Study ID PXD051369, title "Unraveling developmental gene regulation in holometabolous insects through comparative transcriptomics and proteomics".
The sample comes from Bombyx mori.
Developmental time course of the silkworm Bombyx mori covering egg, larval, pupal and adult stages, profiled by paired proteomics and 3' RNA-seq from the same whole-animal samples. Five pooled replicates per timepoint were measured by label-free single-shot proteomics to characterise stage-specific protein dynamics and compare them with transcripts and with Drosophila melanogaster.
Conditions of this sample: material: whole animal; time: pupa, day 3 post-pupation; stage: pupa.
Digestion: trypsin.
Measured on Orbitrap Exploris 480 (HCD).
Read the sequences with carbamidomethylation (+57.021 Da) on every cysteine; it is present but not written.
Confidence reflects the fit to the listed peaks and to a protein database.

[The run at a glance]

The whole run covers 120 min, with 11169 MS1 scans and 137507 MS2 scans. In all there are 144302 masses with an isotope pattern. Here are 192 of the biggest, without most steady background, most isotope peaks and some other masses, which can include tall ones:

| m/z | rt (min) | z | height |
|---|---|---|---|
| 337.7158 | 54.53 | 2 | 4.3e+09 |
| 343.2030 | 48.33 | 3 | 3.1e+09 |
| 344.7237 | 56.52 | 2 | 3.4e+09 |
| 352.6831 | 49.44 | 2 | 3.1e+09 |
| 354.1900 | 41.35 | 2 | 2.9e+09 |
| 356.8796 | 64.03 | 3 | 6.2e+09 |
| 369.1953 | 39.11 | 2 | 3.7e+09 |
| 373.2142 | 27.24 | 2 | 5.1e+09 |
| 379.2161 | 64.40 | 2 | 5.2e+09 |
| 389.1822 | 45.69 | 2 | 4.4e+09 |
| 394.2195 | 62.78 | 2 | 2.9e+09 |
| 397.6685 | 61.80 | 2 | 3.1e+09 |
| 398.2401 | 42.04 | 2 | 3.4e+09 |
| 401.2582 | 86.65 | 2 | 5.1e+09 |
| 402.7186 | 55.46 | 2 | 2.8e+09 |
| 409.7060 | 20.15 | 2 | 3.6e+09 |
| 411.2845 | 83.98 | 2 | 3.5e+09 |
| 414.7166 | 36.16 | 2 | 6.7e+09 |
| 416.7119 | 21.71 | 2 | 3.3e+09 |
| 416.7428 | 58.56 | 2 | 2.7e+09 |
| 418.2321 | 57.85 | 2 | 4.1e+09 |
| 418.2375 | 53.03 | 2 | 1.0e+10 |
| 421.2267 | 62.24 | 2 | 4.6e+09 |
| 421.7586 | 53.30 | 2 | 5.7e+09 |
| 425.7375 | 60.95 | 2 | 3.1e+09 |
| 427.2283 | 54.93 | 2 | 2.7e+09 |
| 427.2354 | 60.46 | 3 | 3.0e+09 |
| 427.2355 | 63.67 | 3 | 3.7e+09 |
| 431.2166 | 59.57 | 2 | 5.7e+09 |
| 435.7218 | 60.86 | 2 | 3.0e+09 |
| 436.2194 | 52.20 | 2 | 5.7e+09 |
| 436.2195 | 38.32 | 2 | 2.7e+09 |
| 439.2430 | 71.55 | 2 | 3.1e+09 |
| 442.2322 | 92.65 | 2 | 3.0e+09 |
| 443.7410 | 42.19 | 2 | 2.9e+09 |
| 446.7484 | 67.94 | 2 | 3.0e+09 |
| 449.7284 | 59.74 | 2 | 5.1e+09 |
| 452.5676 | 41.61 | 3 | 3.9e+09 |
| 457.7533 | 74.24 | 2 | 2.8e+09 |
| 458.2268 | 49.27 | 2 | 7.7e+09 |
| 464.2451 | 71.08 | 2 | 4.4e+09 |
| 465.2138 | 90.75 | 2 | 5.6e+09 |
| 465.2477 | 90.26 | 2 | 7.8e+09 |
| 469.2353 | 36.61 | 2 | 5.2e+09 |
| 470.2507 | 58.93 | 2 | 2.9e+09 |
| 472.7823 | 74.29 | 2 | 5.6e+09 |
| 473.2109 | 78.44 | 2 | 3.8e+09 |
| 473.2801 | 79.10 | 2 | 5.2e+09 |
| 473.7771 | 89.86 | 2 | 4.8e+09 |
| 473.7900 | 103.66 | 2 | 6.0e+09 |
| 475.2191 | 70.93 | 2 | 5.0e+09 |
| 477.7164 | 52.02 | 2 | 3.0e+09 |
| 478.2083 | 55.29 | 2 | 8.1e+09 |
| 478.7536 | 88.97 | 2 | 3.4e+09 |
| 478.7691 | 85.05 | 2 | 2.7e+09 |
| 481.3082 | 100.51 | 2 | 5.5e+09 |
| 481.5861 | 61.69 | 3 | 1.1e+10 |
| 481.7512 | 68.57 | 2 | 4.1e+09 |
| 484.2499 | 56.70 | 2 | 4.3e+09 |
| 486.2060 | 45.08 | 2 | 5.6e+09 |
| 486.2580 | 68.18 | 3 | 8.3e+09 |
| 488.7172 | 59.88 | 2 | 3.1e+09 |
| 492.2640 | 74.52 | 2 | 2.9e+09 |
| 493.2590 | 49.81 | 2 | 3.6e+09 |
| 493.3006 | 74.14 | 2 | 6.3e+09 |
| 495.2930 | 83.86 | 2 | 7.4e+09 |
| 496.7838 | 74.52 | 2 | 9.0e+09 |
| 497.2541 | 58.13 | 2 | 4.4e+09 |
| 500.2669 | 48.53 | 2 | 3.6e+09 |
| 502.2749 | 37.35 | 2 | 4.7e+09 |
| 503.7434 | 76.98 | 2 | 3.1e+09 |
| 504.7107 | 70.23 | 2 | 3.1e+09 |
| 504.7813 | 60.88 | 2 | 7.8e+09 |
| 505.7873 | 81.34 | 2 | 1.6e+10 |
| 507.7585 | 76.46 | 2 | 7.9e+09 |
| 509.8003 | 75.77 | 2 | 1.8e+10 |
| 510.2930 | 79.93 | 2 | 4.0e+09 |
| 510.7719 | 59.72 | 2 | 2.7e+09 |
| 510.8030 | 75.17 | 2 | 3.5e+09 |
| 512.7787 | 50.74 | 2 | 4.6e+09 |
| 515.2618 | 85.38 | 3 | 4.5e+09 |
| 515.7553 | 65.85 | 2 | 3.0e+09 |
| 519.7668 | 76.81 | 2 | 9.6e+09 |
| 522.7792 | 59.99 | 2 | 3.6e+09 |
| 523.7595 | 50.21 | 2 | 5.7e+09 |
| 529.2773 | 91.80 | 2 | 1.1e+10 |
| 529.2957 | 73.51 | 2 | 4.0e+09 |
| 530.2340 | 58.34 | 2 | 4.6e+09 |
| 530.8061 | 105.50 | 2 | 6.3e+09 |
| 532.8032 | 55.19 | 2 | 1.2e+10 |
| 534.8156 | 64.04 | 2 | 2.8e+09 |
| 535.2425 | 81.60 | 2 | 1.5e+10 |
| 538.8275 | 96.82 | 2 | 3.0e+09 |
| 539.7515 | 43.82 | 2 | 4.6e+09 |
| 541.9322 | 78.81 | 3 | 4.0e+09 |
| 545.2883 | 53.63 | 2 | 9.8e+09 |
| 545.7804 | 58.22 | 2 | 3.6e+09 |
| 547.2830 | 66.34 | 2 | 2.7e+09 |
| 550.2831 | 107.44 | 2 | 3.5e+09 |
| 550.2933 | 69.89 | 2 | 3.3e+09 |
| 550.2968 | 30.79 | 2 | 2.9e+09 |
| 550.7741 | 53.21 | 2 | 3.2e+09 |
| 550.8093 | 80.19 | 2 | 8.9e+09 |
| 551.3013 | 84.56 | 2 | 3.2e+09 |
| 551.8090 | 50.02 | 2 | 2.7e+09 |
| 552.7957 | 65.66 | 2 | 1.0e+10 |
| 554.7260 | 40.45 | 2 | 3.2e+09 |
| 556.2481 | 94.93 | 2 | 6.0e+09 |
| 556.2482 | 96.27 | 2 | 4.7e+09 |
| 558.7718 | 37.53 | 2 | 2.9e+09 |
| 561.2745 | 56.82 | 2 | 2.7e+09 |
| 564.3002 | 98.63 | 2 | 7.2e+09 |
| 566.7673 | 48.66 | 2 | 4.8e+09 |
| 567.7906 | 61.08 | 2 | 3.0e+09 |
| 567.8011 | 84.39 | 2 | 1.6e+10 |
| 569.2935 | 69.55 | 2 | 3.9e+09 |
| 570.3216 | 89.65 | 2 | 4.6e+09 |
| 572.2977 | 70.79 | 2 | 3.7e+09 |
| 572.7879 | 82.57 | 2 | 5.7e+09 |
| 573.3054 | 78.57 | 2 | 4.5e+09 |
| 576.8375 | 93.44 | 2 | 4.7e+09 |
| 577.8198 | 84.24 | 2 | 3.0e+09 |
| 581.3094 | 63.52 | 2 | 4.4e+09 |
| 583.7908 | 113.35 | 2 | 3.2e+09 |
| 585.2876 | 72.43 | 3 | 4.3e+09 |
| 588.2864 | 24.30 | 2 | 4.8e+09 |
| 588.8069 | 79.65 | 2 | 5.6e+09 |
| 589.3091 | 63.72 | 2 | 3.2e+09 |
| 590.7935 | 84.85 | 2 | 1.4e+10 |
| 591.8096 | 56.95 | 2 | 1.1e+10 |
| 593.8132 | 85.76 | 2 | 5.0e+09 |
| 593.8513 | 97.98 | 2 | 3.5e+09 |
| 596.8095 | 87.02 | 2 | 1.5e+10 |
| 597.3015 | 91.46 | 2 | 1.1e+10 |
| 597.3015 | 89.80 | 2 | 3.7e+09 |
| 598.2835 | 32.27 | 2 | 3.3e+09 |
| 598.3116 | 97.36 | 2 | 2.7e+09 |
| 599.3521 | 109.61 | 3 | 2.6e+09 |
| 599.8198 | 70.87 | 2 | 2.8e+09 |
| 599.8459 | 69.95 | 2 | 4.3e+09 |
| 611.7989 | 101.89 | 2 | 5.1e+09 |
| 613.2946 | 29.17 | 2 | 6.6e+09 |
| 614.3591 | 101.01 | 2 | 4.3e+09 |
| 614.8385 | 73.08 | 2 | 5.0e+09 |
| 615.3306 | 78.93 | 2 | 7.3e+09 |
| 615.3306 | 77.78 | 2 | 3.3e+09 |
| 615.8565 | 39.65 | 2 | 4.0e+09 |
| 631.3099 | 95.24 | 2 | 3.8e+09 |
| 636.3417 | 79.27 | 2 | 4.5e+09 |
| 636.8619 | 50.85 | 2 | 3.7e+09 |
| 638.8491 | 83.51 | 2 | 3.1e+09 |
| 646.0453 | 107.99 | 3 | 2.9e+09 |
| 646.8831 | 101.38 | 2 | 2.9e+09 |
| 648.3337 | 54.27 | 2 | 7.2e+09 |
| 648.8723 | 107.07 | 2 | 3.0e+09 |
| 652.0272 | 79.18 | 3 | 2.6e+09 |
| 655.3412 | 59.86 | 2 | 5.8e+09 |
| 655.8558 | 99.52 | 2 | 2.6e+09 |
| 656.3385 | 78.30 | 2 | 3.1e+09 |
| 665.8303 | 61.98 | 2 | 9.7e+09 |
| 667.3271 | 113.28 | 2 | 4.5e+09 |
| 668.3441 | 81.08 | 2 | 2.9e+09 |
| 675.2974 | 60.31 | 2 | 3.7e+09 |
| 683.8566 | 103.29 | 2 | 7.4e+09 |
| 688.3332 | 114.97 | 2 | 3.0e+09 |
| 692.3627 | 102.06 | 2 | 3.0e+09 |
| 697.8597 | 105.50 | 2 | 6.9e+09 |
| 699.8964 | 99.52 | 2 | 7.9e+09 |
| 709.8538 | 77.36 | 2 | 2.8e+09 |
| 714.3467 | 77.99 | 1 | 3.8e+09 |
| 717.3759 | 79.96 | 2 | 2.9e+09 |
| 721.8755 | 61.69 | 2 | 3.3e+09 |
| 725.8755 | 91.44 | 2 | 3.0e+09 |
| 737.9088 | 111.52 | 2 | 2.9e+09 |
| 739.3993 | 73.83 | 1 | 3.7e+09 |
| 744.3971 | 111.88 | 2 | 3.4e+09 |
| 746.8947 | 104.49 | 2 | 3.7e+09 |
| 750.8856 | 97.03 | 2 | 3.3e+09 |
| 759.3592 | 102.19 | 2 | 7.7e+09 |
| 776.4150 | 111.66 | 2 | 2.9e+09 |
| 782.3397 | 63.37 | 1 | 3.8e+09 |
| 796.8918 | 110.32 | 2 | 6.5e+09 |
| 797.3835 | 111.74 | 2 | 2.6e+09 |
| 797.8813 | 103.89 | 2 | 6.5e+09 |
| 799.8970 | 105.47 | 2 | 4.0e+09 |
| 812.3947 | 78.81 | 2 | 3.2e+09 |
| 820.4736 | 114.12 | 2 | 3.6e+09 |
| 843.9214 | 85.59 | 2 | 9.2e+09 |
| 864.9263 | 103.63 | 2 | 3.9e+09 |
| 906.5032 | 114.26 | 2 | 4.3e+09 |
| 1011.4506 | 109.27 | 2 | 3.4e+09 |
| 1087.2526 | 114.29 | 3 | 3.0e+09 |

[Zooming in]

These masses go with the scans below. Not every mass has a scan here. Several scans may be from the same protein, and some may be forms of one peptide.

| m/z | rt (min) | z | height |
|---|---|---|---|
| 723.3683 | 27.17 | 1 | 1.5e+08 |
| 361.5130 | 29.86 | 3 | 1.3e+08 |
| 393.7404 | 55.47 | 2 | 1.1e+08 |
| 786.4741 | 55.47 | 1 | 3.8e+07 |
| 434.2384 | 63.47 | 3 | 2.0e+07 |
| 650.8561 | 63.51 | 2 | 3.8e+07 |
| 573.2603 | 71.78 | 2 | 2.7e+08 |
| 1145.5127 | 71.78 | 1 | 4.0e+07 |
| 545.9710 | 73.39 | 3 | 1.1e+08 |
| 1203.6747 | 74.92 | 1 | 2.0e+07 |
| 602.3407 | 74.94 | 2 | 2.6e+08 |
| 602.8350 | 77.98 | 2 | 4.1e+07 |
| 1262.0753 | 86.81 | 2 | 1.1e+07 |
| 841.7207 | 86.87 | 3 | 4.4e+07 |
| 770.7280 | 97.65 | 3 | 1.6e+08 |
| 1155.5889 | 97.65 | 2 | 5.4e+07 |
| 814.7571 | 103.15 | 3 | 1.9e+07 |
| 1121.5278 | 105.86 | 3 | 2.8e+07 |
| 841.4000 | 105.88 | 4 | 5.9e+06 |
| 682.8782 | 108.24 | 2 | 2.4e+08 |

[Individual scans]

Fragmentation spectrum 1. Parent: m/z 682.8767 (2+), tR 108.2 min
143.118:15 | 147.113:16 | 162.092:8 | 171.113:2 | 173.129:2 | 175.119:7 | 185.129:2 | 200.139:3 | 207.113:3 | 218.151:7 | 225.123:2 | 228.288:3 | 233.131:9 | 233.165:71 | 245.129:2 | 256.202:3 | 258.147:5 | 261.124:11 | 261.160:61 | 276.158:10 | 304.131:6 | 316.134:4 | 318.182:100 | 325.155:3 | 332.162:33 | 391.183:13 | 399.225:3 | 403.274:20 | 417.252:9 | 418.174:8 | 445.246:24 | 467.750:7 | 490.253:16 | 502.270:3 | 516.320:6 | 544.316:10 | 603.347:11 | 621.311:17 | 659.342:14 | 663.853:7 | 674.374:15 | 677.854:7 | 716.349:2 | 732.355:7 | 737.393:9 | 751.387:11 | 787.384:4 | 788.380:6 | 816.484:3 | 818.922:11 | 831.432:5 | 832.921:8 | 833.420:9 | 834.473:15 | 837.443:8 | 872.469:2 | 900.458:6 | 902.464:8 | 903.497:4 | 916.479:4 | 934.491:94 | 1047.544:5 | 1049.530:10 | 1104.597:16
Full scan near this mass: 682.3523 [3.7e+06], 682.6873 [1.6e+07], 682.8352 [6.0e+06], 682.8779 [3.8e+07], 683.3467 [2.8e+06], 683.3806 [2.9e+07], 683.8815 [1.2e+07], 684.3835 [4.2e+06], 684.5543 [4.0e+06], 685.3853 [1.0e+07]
Match: FLGIPYALVDEK
Certainty: near certain, 99%
Source protein: Carboxylic ester hydrolase (A0A8R2AJI1)
Assignments: 143.118 (LG-CO internal), 147.113 (y1), 171.113 (LG internal), 185.129 (AL internal), 233.131 (PY-CO internal), 233.165 (a2), 258.147 (y2-H2O), 261.124 (PY internal), 261.160 (b2), 276.158 (y2), 318.182 (b3), 332.162 (PYA internal), 391.183 (y3), 399.225 (ALVD internal), 445.246 (IPYA internal), 467.750 (y8++), 490.253 (y4), 544.316 (PYALV internal), 659.342 (PYALVD internal), 674.374 (y6), 837.443 (y7), 916.479 (y8-H2O), 934.491 (y8), 1104.597 (y10)

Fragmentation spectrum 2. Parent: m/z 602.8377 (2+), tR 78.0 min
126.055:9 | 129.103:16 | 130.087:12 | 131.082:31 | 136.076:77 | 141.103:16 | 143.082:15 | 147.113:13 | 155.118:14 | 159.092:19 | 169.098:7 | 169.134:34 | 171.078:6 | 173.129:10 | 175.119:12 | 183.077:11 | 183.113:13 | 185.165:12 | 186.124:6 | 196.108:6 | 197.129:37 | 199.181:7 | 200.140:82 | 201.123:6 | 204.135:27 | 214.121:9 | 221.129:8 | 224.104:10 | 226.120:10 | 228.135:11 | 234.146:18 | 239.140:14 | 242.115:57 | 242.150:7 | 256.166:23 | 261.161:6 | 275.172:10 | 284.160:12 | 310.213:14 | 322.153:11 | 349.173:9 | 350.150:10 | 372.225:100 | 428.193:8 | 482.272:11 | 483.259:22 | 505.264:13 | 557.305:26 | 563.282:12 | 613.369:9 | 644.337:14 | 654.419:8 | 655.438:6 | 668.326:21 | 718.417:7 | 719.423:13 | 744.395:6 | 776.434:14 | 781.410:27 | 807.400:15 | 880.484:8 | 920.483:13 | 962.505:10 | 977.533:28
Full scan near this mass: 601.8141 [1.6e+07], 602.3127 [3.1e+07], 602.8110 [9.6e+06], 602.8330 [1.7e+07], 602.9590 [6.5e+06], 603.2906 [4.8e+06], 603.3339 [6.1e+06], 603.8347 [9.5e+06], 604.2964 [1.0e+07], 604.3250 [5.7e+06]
Match: NIPVIYGVN[Deamidated]SK
Certainty: very likely, 90%
Source protein: Carboxylic ester hydrolase (A0A8R2AJI1)
Assignments: 129.103 (y1-H2O), 130.087 (y1-NH3), 136.076 (imm Y), 147.113 (y1), 200.140 (a2), 228.135 (b2), 234.146 (y2), 310.213 (IPV internal), 349.173 (y3), 505.264 (y5), 668.326 (y6), 781.410 (y7), 880.484 (y8), 977.533 (y9)

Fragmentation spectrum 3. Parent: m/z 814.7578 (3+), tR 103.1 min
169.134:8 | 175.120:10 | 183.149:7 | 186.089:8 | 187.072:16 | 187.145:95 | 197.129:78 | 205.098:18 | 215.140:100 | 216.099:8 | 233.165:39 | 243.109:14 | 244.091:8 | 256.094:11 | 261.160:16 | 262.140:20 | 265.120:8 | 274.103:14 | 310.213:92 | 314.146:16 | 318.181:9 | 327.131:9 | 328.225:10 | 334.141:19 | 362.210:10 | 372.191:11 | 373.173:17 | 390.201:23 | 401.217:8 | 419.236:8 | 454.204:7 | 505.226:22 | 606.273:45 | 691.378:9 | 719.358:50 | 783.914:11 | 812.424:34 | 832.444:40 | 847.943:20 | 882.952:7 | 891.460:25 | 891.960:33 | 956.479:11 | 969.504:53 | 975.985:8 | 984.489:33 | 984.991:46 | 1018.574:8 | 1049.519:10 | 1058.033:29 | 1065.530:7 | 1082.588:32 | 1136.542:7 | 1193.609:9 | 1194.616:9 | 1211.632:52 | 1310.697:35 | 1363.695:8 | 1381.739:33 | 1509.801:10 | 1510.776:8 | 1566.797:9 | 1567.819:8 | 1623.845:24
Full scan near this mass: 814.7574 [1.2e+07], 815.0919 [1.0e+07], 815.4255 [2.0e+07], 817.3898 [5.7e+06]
Match: ITIFGESAGGQAVELHLLTDQDK
Certainty: near certain, 99%
Source protein: Carboxylic ester hydrolase (A0A8R2AJI1)
Assignments: 186.089 (GQ internal), 187.072 (GE internal), 187.145 (a2), 197.129 (b2-H2O), 205.098 (FG internal), 215.140 (b2), 216.099 (SAG internal), 233.165 (IF-CO internal), 243.109 (GGQ internal), 256.094 (GES-H2O internal), 261.160 (IF internal), 262.140 (y2), 274.103 (GES internal), 310.213 (b3-H2O), 314.146 (AGGQ internal), 318.181 (IFG internal), 328.225 (b3), 334.141 (FGE internal), 362.210 (TIF internal), 372.191 (y3-H2O), 373.173 (y3-NH3), 390.201 (y3), 505.226 (y4), 606.273 (y5), 691.378 (y12++), 719.358 (y6), 783.914 (y14++), 812.424 (y15++), 832.444 (y7), 847.943 (y16++), 882.952 (y17-NH3++), 891.460 (y17++), 891.960 (y17++ isotope), 969.504 (y8), 975.985 (y19-NH3++), 984.489 (y19++), 984.991 (y19++ isotope), 1049.519 (y20-NH3++), 1058.033 (y20++), 1082.588 (y9), 1193.609 (y10-H2O), 1194.616 (y10-NH3), 1211.632 (y10), 1310.697 (y11), 1381.739 (y12), 1509.801 (y13), 1623.845 (y15)

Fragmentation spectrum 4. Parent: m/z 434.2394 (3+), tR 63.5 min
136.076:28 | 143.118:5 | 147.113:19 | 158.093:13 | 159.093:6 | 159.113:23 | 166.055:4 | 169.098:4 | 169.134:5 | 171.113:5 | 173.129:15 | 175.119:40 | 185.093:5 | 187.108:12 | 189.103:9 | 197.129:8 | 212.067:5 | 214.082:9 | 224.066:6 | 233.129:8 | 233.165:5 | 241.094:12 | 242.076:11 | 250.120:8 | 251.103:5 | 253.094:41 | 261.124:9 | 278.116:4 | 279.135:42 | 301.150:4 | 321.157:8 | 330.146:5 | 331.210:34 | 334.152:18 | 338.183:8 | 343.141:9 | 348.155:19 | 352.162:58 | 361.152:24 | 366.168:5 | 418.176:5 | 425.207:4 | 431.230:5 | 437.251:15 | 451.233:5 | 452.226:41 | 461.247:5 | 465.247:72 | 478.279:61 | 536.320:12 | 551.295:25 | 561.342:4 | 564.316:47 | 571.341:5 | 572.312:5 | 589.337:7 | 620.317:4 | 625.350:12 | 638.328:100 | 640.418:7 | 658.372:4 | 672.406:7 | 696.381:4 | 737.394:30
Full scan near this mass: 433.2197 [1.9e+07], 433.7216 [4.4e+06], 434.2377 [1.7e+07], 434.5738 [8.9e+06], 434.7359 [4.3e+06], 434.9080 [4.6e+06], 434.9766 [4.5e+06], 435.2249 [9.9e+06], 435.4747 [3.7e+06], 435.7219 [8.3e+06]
Match: HDVIVVSVNYR
Certainty: near certain, 99%
Source protein: Carboxylic ester hydrolase (A0A8R2AJI1)
Assignments: 136.076 (imm Y), 158.093 (y1-NH3), 159.113 (VS-CO internal), 169.098 (VS-H2O internal), 175.119 (y1), 187.108 (VS internal), 233.129 (b4++), 250.120 (NY-CO internal), 253.094 (b2), 278.116 (NY internal), 301.150 (SVN internal), 321.157 (y2-NH3), 334.152 (b3-H2O), 338.183 (y2), 352.162 (b3), 437.251 (a4), 452.226 (y3), 465.247 (b4), 536.320 (a5), 551.295 (y4), 564.316 (b5), 620.317 (y5-H2O), 638.328 (y5), 737.394 (y6)

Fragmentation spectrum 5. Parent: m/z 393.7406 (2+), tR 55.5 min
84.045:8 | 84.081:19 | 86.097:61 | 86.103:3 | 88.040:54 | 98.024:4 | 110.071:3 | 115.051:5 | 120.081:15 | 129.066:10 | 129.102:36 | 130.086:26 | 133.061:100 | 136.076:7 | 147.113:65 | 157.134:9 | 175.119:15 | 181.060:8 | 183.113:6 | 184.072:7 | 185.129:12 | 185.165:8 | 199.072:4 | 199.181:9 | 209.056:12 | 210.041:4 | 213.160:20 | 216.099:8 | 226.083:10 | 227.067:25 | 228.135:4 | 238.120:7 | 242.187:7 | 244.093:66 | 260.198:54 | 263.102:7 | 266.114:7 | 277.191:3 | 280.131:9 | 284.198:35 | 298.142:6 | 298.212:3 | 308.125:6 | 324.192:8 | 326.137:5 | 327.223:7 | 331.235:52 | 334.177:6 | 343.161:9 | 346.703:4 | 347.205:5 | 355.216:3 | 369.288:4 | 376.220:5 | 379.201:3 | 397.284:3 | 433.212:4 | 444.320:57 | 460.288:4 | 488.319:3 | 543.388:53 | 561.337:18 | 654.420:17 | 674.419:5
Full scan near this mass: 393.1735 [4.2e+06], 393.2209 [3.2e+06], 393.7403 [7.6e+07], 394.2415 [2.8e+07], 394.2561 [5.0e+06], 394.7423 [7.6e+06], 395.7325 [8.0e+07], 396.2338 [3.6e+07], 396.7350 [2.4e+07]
Match: DQVLALK
Certainty: very likely, 85%
Source protein: Carboxylic ester hydrolase (A0A8R2AJI1)
Assignments: 84.045 (imm Q-NH3), 84.081 (imm K-NH3), 86.097 (imm L/I), 88.040 (a1), 129.102 (y1-H2O), 130.086 (y1-NH3), 147.113 (y1), 157.134 (LA-CO internal), 185.129 (LA internal), 185.165 (VL-CO internal), 213.160 (VL internal), 216.099 (a2), 226.083 (b2-H2O), 227.067 (b2-NH3), 228.135 (QV internal), 242.187 (y2-H2O), 244.093 (b2), 260.198 (y2), 284.198 (VLA internal), 298.212 (LAL internal), 326.137 (b3-NH3), 331.235 (y3), 343.161 (b3), 397.284 (VLAL internal), 444.320 (y4), 543.388 (y5), 654.420 (y6-NH3)

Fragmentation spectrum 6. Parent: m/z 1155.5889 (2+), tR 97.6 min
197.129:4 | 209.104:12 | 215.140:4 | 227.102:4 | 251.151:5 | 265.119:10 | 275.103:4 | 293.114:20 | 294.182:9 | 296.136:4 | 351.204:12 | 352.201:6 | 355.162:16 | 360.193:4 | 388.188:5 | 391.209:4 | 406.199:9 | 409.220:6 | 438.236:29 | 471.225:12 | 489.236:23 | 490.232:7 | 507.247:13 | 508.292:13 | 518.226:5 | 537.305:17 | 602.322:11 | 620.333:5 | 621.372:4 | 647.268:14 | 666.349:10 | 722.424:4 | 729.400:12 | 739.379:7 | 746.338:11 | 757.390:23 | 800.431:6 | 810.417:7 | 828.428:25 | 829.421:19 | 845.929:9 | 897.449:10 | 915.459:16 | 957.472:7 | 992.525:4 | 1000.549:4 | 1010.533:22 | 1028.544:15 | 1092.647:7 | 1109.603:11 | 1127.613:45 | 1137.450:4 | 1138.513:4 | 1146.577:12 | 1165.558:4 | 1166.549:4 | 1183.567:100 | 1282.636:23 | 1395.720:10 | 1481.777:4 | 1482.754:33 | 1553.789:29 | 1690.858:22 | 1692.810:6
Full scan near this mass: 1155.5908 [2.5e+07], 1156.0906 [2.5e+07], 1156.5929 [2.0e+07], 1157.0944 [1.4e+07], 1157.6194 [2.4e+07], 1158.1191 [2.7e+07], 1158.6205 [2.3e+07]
Match: EYLTLHASLVPEQYEVSGFK
Certainty: near certain, 99%
Source protein: Carboxylic ester hydrolase (A0A8R2AJI1)
Assignments: 197.129 (VP internal), 209.104 (HA internal), 215.140 (LT internal), 227.102 (PE internal), 251.151 (LH internal), 265.119 (a2), 275.103 (b2-H2O), 293.114 (b2), 294.182 (y2), 296.136 (HAS internal), 351.204 (y3), 352.201 (TLH internal), 355.162 (PEQ internal), 388.188 (b3-H2O), 406.199 (b3), 409.220 (LHAS internal), 438.236 (y4), 489.236 (b4-H2O), 507.247 (b4), 518.226 (PEQY internal), 537.305 (y5), 602.322 (b5-H2O), 620.333 (b5), 647.268 (PEQYE internal), 666.349 (y6), 729.400 (a6), 739.379 (b6-H2O), 746.338 (PEQYEV internal), 757.390 (b6), 800.431 (a7), 810.417 (b7-H2O), 828.428 (b7), 845.929 (y15++), 897.449 (b8-H2O), 915.459 (b8), 957.472 (y8), 1000.549 (a9), 1010.533 (b9-H2O), 1028.544 (b9), 1109.603 (b10-H2O), 1127.613 (b10), 1146.577 (precursor-H2O++), 1165.558 (y10-H2O), 1166.549 (y10-NH3), 1183.567 (y10), 1282.636 (y11), 1395.720 (y12), 1481.777 (b13), 1482.754 (y13), 1553.789 (y14), 1690.858 (y15)

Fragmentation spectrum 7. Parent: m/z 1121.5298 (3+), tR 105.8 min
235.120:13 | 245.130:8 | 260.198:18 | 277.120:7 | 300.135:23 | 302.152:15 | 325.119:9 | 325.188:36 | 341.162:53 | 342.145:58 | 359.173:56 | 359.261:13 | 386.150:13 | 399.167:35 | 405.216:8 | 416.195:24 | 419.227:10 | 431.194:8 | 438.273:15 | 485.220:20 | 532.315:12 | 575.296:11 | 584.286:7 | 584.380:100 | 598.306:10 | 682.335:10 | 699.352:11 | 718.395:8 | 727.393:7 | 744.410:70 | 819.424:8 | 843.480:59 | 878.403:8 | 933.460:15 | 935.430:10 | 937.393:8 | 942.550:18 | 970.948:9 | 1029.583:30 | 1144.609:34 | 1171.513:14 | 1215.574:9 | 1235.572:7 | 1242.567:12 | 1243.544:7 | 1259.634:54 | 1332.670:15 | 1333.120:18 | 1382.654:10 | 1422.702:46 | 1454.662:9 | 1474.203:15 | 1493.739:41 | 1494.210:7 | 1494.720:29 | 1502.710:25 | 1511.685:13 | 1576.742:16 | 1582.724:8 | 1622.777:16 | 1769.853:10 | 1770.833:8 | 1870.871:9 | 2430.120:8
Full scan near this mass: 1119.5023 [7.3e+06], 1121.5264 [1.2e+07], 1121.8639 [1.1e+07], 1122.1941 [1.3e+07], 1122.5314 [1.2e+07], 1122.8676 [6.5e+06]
Match: NPFGPSVPHPGFEETFEAYDDSVVCPQVIK
Certainty: near certain, 99%
Source protein: Carboxylic ester hydrolase (A0A8R2AJI1)
Assignments: 235.120 (PH internal), 245.130 (PF internal), 260.198 (y2), 277.120 (FE internal), 302.152 (PFG internal), 325.188 (PQV internal), 341.162 (b3-H2O), 342.145 (b3-NH3), 359.173 (b3), 386.150 (CPQ internal), 399.167 (b4-NH3), 416.195 (b4), 431.194 (PGFE internal), 438.273 (PQVI internal), 485.220 (VCPQ internal), 584.380 (y5), 682.335 (b13++), 699.352 (b7), 744.410 (y6), 843.480 (y7), 933.460 (b9), 935.430 (b17++), 942.550 (y8), 970.948 (b18++), 1029.583 (y9), 1144.609 (y10), 1215.574 (y21++), 1259.634 (y11), 1422.702 (y12), 1474.203 (y26++), 1493.739 (y13), 1494.210 (y27-NH3++), 1502.710 (y27++), 1622.777 (y14), 1769.853 (y15), 2430.120 (y21)

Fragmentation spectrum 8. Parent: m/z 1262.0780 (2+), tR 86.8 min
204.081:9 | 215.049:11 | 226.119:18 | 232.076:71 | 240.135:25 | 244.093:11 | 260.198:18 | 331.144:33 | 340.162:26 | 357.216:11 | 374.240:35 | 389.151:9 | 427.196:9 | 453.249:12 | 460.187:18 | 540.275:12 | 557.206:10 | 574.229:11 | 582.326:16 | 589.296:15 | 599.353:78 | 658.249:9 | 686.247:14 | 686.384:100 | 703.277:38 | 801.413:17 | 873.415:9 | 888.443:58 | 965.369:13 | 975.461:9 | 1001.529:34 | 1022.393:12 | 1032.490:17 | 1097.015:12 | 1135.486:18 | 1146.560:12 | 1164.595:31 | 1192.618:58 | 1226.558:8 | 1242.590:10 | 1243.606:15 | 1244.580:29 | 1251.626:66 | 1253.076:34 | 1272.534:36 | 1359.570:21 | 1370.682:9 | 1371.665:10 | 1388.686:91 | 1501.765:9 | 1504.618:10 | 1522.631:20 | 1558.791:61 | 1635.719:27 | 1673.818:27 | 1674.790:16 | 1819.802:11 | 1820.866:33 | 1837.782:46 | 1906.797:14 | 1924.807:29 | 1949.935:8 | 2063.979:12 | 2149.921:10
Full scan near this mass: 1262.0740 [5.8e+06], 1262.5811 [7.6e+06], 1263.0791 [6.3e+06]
Match: ACVENEFDGIHSYLSDSPQNLK
Certainty: near certain, 99%
Source protein: Carboxylic ester hydrolase (A0A8R2AJI1)
Assignments: 204.081 (a2), 226.119 (PQ internal), 232.076 (b2), 244.093 (EN internal), 260.198 (y2), 331.144 (b3), 340.162 (PQN internal), 357.216 (y3-NH3), 374.240 (y3), 389.151 (CVE internal), 427.196 (SPQN internal), 453.249 (PQNL internal), 460.187 (b4), 557.206 (b5-NH3), 574.229 (b5), 582.326 (y5-NH3), 599.353 (y5), 686.247 (b6-NH3), 686.384 (y6), 703.277 (b6), 801.413 (y7), 888.443 (y8), 965.369 (b8), 975.461 (y17++), 1001.529 (y9), 1022.393 (b9), 1032.490 (y18++), 1097.015 (y19++), 1135.486 (b10), 1164.595 (y10), 1226.558 (y21++), 1251.626 (y11), 1253.076 (precursor-H2O++), 1272.534 (b11), 1359.570 (b12), 1370.682 (y12-H2O), 1371.665 (y12-NH3), 1388.686 (y12), 1501.765 (y13), 1504.618 (b13-H2O), 1522.631 (b13), 1558.791 (y14), 1635.719 (b14), 1673.818 (y15), 1837.782 (b16), 1906.797 (b17-H2O), 1924.807 (b17), 1949.935 (y17), 2063.979 (y18), 2149.921 (b19)

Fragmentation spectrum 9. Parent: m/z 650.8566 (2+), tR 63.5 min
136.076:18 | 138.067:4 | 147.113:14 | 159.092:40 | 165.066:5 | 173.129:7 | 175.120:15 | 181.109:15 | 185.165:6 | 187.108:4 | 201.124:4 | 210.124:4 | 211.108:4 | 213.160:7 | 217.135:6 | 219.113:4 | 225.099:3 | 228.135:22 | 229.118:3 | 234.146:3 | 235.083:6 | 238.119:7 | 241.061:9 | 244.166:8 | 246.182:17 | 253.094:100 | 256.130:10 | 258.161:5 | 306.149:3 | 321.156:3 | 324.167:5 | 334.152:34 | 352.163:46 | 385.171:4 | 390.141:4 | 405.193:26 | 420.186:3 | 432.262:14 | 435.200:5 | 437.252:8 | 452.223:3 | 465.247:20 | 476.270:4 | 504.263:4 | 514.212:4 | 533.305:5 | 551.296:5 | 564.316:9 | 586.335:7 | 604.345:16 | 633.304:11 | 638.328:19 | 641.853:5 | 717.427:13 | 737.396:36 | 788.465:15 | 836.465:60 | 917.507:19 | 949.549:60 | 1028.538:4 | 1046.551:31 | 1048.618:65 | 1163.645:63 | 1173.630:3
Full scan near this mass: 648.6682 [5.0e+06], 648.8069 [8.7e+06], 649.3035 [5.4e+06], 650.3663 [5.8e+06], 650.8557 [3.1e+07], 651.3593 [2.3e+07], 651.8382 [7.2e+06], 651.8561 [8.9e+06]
Same neutral mass as scan 4, in a different charge state and at about the same time. Shared peaks include that scan's b3, b4, b5, y1, y3, y4, y5 and y6.
Match: HDVIVVSVNYR
Certainty: near certain, 99%
Source protein: Carboxylic ester hydrolase (A0A8R2AJI1)
Assignments: 136.076 (imm Y), 175.120 (y1), 185.165 (VI-CO internal), 187.108 (VS internal), 213.160 (VI internal), 225.099 (a2), 235.083 (b2-H2O), 253.094 (b2), 321.156 (y2-NH3), 324.167 (a3), 334.152 (b3-H2O), 352.163 (b3), 435.200 (y3-NH3), 437.252 (a4), 452.223 (y3), 465.247 (b4), 551.296 (y4), 564.316 (b5), 638.328 (y5), 641.853 (precursor-H2O++), 737.396 (y6), 836.465 (y7), 949.549 (y8), 1048.618 (y9), 1163.645 (y10)

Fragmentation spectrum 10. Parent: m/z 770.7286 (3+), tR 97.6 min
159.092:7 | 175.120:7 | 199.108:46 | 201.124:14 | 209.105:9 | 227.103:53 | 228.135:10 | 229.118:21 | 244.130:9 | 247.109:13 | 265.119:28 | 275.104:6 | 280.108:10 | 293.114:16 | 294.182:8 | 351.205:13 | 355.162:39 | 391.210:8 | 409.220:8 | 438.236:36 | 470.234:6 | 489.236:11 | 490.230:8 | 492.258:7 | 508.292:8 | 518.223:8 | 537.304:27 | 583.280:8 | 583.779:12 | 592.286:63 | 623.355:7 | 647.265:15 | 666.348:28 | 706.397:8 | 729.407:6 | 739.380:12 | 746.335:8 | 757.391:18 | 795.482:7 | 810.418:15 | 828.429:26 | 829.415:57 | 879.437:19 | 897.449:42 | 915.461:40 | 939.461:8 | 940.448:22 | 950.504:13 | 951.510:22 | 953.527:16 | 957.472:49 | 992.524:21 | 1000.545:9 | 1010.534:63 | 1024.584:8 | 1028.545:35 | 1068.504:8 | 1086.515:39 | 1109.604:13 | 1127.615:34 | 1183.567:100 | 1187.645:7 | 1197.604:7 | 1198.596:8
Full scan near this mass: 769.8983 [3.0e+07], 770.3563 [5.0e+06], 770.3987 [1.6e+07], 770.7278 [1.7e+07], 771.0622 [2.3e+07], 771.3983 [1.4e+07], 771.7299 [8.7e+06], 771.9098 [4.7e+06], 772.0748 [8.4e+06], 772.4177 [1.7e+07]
Same neutral mass as scan 6, in a different charge state and at about the same time. Shared peaks include scan 6's b10, y2, y3, y4, y5, y6, y8 and y10.
Match: EYLTLHASLVPEQYEVSGFK
Certainty: near certain, 99%
Source protein: Carboxylic ester hydrolase (A0A8R2AJI1)
Assignments: 199.108 (PE-CO internal), 201.124 (SL internal), 209.105 (HA internal), 227.103 (PE internal), 229.118 (EV internal), 244.130 (VSG internal), 265.119 (a2), 275.104 (b2-H2O), 293.114 (b2), 294.182 (y2), 351.205 (y3), 355.162 (PEQ internal), 409.220 (LHAS internal), 438.236 (y4), 470.234 (y8-H2O++), 489.236 (b4-H2O), 518.223 (PEQY internal), 537.304 (y5), 583.280 (y10-H2O++), 583.779 (y10-NH3++), 592.286 (y10++), 647.265 (PEQYE internal), 666.348 (y6), 739.380 (b6-H2O), 746.335 (PEQYEV internal), 757.391 (b6), 810.418 (b7-H2O), 828.429 (b7), 829.415 (y7), 897.449 (b8-H2O), 915.461 (b8), 939.461 (y8-H2O), 940.448 (y8-NH3), 957.472 (y8), 1000.545 (a9), 1010.534 (b9-H2O), 1028.545 (b9), 1068.504 (y9-H2O), 1086.515 (y9), 1109.604 (b10-H2O), 1127.615 (b10), 1183.567 (y10)

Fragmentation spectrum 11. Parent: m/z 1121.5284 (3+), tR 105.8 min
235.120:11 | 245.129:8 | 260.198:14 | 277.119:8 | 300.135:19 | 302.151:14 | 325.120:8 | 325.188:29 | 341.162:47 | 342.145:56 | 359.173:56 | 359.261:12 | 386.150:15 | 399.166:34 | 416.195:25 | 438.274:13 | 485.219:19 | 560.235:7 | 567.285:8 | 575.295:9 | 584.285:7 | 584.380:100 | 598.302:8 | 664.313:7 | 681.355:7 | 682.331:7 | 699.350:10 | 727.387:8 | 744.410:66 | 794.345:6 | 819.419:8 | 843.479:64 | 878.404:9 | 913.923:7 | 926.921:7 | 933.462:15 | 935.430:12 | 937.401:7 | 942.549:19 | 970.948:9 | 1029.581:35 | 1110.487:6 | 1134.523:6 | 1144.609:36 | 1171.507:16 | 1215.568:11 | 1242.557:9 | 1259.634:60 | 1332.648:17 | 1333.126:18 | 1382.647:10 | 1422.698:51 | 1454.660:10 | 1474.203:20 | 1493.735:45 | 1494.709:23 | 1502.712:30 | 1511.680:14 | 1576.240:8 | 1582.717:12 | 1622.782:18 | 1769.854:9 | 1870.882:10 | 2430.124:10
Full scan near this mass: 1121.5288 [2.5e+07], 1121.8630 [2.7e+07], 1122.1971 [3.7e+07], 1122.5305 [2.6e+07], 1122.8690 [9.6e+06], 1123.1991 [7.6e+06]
The same precursor as scan 7 and at about the same time. Recurring here: scan 7's y12, y13, y14, y15, y21, y21++, y26++ and y27++.
Match: NPFGPSVPHPGFEETFEAYDDSVVCPQVIK
Certainty: near certain, 99%
Source protein: Carboxylic ester hydrolase (A0A8R2AJI1)
Assignments: 235.120 (PH internal), 245.129 (PF internal), 260.198 (y2), 277.119 (FE internal), 302.151 (PFG internal), 325.188 (PQV internal), 341.162 (b3-H2O), 342.145 (b3-NH3), 359.173 (b3), 386.150 (CPQ internal), 399.166 (b4-NH3), 416.195 (b4), 438.274 (PQVI internal), 485.219 (VCPQ internal), 560.235 (PGFEE internal), 584.380 (y5), 682.331 (b13++), 699.350 (b7), 727.387 (y6-NH3), 744.410 (y6), 843.479 (y7), 926.921 (b17-NH3++), 933.462 (b9), 935.430 (b17++), 942.549 (y8), 970.948 (b18++), 1029.581 (y9), 1144.609 (y10), 1215.568 (y21++), 1259.634 (y11), 1422.698 (y12), 1474.203 (y26++), 1493.735 (y13), 1502.712 (y27++), 1576.240 (y28++), 1622.782 (y14), 1769.854 (y15), 1870.882 (y16), 2430.124 (y21)

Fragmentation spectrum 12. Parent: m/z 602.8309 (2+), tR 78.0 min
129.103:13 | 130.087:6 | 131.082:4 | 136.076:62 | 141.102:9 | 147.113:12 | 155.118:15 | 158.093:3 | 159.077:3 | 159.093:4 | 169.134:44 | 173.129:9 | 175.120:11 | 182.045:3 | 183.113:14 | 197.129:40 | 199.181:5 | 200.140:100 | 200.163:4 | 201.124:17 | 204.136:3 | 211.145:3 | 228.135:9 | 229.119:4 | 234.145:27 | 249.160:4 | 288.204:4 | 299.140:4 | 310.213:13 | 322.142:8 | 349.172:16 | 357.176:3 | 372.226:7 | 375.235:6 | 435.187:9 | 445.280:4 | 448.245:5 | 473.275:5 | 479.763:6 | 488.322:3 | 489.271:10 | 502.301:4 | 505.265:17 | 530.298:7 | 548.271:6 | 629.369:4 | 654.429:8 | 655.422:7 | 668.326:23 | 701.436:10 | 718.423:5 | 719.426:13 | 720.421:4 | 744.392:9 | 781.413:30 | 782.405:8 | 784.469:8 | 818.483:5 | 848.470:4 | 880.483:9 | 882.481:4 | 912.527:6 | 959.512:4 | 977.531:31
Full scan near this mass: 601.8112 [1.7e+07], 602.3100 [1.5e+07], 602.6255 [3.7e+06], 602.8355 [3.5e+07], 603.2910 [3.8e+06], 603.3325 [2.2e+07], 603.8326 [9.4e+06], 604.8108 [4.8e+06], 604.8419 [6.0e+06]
Same precursor as scan 2 and at about the same time. Recurring here: scan 2's y1, y2, y3, y5, y6, y7, y8 and y9.
Match: NIPVIYGVN[Deamidated]SK
Certainty: near certain, 99%
Source protein: Carboxylic ester hydrolase (A0A8R2AJI1)
Assignments: 129.103 (y1-H2O), 130.087 (y1-NH3), 136.076 (imm Y), 147.113 (y1), 169.134 (PV-CO internal), 197.129 (PV internal), 200.140 (a2), 211.145 (IP internal), 228.135 (b2), 234.145 (y2), 310.213 (IPV internal), 349.172 (y3), 435.187 (YGVN[Deamidated] internal), 448.245 (y4), 473.275 (PVIY internal), 489.271 (y9++), 505.265 (y5), 530.298 (PVIYG internal), 629.369 (PVIYGV internal), 668.326 (y6), 781.413 (y7), 880.483 (y8), 959.512 (y9-H2O), 977.531 (y9)

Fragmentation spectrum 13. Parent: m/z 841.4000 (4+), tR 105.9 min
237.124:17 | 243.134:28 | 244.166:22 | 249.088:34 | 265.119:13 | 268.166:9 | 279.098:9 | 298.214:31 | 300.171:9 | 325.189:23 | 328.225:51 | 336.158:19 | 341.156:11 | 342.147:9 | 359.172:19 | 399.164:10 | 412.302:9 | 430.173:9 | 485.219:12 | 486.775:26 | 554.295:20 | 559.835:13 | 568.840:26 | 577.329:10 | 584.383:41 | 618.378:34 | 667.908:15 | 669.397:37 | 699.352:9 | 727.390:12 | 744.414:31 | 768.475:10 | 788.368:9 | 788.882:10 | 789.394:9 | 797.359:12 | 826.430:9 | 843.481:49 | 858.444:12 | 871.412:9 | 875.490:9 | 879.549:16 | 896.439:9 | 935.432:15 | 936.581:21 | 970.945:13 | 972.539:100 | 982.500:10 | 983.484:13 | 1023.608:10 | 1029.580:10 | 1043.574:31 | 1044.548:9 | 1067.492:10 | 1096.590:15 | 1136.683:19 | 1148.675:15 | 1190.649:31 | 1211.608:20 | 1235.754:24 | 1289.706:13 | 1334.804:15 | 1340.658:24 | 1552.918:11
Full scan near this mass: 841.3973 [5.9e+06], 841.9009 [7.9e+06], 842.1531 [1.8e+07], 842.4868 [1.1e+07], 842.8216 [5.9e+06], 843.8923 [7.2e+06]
Same neutral mass as scan 7, in a different charge state and at about the same time. The peaks in common include that scan's b3, b7, b17++, b18++, y5, y6, y7 and y9.
Match: NPFGPSVPHPGFEETFEAYDDSVVCPQVIK
Certainty: very likely, 90%
Source protein: Carboxylic ester hydrolase (A0A8R2AJI1)
Assignments: 244.166 (y4++), 325.189 (PQV internal), 341.156 (b3-H2O), 342.147 (b3-NH3), 359.172 (b3), 399.164 (b4-NH3), 485.219 (VCPQ internal), 584.383 (y5), 699.352 (b7), 727.390 (y6-NH3), 744.414 (y6), 788.368 (b15-H2O++), 797.359 (b15++), 843.481 (y7), 935.432 (b17++), 970.945 (b18++), 1029.580 (y9)

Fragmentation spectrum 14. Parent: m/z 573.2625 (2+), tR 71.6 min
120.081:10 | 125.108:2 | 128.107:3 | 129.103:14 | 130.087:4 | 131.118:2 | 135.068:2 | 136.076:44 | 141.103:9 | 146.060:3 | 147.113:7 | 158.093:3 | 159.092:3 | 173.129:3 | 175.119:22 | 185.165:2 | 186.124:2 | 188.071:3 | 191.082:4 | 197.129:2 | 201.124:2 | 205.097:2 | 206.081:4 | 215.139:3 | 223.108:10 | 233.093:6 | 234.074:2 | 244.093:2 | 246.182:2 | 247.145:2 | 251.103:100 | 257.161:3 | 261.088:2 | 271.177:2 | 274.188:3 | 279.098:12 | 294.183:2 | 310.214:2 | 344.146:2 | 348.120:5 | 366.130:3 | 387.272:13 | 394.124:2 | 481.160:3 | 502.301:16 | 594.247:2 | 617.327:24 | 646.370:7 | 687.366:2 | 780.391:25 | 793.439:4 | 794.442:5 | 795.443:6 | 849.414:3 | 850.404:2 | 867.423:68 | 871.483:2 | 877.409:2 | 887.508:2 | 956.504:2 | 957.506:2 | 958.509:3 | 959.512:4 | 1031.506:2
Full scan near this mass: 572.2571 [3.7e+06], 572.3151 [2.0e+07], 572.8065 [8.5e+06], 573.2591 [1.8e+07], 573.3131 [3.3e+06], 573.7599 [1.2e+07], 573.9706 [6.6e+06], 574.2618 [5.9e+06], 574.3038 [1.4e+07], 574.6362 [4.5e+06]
Match: DYSYDDLVR
Certainty: near certain, 99%
Source protein: Carboxylic ester hydrolase (A0A8R2AJI1)
Assignments: 136.076 (imm Y), 158.093 (y1-NH3), 175.119 (y1), 251.103 (a2), 257.161 (y2-NH3), 261.088 (b2-H2O), 274.188 (y2), 279.098 (b2), 344.146 (DDL internal), 348.120 (b3-H2O), 366.130 (b3), 387.272 (y3), 394.124 (YDD internal), 481.160 (SYDD internal), 502.301 (y4), 617.327 (y5), 780.391 (y6), 849.414 (y7-H2O), 850.404 (y7-NH3), 867.423 (y7)

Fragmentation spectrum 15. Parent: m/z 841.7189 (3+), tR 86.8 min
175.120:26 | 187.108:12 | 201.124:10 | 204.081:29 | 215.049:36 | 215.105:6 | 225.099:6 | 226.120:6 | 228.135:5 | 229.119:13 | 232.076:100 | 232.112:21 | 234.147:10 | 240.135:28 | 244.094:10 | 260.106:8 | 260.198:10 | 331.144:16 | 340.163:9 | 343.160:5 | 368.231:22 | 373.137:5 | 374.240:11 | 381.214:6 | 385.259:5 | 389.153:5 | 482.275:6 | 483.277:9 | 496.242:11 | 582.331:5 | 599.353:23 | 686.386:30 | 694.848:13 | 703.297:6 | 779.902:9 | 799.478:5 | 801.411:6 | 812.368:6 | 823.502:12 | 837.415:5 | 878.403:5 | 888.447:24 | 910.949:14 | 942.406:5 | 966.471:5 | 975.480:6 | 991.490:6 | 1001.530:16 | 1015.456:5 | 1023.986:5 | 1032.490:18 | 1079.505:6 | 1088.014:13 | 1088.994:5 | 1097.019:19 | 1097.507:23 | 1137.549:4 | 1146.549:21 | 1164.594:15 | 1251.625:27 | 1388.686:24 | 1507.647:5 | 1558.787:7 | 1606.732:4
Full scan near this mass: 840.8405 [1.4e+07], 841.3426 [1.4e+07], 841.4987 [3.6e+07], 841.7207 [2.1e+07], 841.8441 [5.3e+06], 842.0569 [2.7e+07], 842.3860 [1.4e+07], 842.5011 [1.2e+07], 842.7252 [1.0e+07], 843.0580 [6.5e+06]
The same neutral mass as scan 8, in a different charge state and at about the same time. Shared peaks include scan 8's y9, y10, y11, y12, y14, y17++, y18++ and y19++.
Match: ACVENEFDGIHSYLSDSPQNLK
Certainty: near certain, 99%
Source protein: Carboxylic ester hydrolase (A0A8R2AJI1)
Assignments: 201.124 (LS internal), 204.081 (a2), 225.099 (HS internal), 226.120 (PQ internal), 228.135 (NL internal), 229.119 (VE internal), 232.076 (b2), 232.112 (CV-CO internal), 244.094 (EN internal), 260.106 (CV internal), 260.198 (y2), 331.144 (b3), 340.163 (PQN internal), 343.160 (VEN internal), 373.137 (ENE internal), 374.240 (y3), 389.153 (CVE internal), 582.331 (y5-NH3), 599.353 (y5), 686.386 (y6), 694.848 (y12++), 779.902 (y14++), 801.411 (y7), 837.415 (y15++), 888.447 (y8), 910.949 (y16++), 966.471 (y17-H2O++), 975.480 (y17++), 1001.530 (y9), 1023.986 (y18-NH3++), 1032.490 (y18++), 1088.014 (y19-H2O++), 1097.019 (y19++), 1137.549 (y20-H2O++), 1146.549 (y20++), 1164.594 (y10), 1251.625 (y11), 1388.686 (y12), 1558.787 (y14)

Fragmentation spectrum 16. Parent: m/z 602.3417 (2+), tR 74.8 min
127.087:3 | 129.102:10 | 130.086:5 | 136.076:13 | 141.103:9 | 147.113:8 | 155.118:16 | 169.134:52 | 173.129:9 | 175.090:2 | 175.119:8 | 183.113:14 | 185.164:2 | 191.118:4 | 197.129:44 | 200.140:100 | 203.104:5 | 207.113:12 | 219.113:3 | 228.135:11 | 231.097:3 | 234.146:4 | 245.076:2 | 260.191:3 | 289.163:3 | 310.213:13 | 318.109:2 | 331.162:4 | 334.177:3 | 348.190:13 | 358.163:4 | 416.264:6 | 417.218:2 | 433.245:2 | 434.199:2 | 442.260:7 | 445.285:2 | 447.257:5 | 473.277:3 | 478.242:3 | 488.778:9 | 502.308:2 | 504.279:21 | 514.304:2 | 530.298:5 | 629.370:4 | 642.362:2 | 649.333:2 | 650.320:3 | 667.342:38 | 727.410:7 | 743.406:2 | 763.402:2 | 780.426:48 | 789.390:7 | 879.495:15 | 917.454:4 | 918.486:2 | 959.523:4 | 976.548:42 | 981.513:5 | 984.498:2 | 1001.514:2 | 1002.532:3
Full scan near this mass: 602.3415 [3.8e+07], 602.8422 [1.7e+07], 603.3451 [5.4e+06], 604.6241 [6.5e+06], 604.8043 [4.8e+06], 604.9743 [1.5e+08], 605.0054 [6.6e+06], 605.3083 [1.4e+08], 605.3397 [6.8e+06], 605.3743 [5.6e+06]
Compared with scan 12, the neutral mass is about 0.98 Da lighter. Recurring here: scan 12's b2, y1 and y2. Shifted by that mass: scan 12's y3 to 348.190, y4 to 447.257, y5 to 504.279, y6 to 667.342, y7 to 780.426.
Match: NIPVIYGVNSK
Certainty: near certain, 99%
Source protein: Carboxylic ester hydrolase (A0A8R2AJI1)
Assignments: 129.102 (y1-H2O), 130.086 (y1-NH3), 136.076 (imm Y), 147.113 (y1), 169.134 (PV-CO internal), 197.129 (PV internal), 200.140 (a2), 228.135 (b2), 234.146 (y2), 310.213 (IPV internal), 331.162 (y3-NH3), 334.177 (y6++), 348.190 (y3), 433.245 (VIYG internal), 447.257 (y4), 473.277 (PVIY internal), 488.778 (y9++), 504.279 (y5), 530.298 (PVIYG internal), 629.370 (PVIYGV internal), 649.333 (y6-H2O), 650.320 (y6-NH3), 667.342 (y6), 763.402 (y7-NH3), 780.426 (y7), 879.495 (y8), 959.523 (y9-NH3), 976.548 (y9)

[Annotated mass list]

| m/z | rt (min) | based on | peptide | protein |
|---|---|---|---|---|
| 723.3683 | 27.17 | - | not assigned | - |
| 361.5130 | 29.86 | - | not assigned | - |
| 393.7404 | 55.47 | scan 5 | DQVLALK | Carboxylic ester hydrolase (A0A8R2AJI1) |
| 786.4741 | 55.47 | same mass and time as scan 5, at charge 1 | DQVLALK | Carboxylic ester hydrolase (A0A8R2AJI1) |
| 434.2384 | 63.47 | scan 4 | HDVIVVSVNYR | Carboxylic ester hydrolase (A0A8R2AJI1) |
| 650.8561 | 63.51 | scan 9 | HDVIVVSVNYR | Carboxylic ester hydrolase (A0A8R2AJI1) |
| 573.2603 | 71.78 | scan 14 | DYSYDDLVR | Carboxylic ester hydrolase (A0A8R2AJI1) |
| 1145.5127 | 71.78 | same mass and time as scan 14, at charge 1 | DYSYDDLVR | Carboxylic ester hydrolase (A0A8R2AJI1) |
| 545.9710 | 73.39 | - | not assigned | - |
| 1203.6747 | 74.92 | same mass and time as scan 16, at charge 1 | NIPVIYGVNSK | Carboxylic ester hydrolase (A0A8R2AJI1) |
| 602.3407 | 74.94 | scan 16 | NIPVIYGVNSK | Carboxylic ester hydrolase (A0A8R2AJI1) |
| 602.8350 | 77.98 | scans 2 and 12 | NIPVIYGVN[Deamidated]SK | Carboxylic ester hydrolase (A0A8R2AJI1) |
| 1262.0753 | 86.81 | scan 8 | ACVENEFDGIHSYLSDSPQNLK | Carboxylic ester hydrolase (A0A8R2AJI1) |
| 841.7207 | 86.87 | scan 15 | ACVENEFDGIHSYLSDSPQNLK | Carboxylic ester hydrolase (A0A8R2AJI1) |
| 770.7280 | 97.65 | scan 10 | EYLTLHASLVPEQYEVSGFK | Carboxylic ester hydrolase (A0A8R2AJI1) |
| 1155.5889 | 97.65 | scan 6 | EYLTLHASLVPEQYEVSGFK | Carboxylic ester hydrolase (A0A8R2AJI1) |
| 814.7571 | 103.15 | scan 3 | ITIFGESAGGQAVELHLLTDQDK | Carboxylic ester hydrolase (A0A8R2AJI1) |
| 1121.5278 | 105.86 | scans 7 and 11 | NPFGPSVPHPGFEETFEAYDDSVVCPQVIK | Carboxylic ester hydrolase (A0A8R2AJI1) |
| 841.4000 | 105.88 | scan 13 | NPFGPSVPHPGFEETFEAYDDSVVCPQVIK | Carboxylic ester hydrolase (A0A8R2AJI1) |
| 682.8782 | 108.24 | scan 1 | FLGIPYALVDEK | Carboxylic ester hydrolase (A0A8R2AJI1) |

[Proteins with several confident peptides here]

- Scans 1, 2, 3, 4, 5, 6, 7, 8, 9, 10, 11, 12, 13, 14, 15 and 16: 9 peptides of Carboxylic ester hydrolase (A0A8R2AJI1). These scans cover residues 44-85, 133-152, 174-180, 196-218, 292-313 and 316-346 of its 534 residues.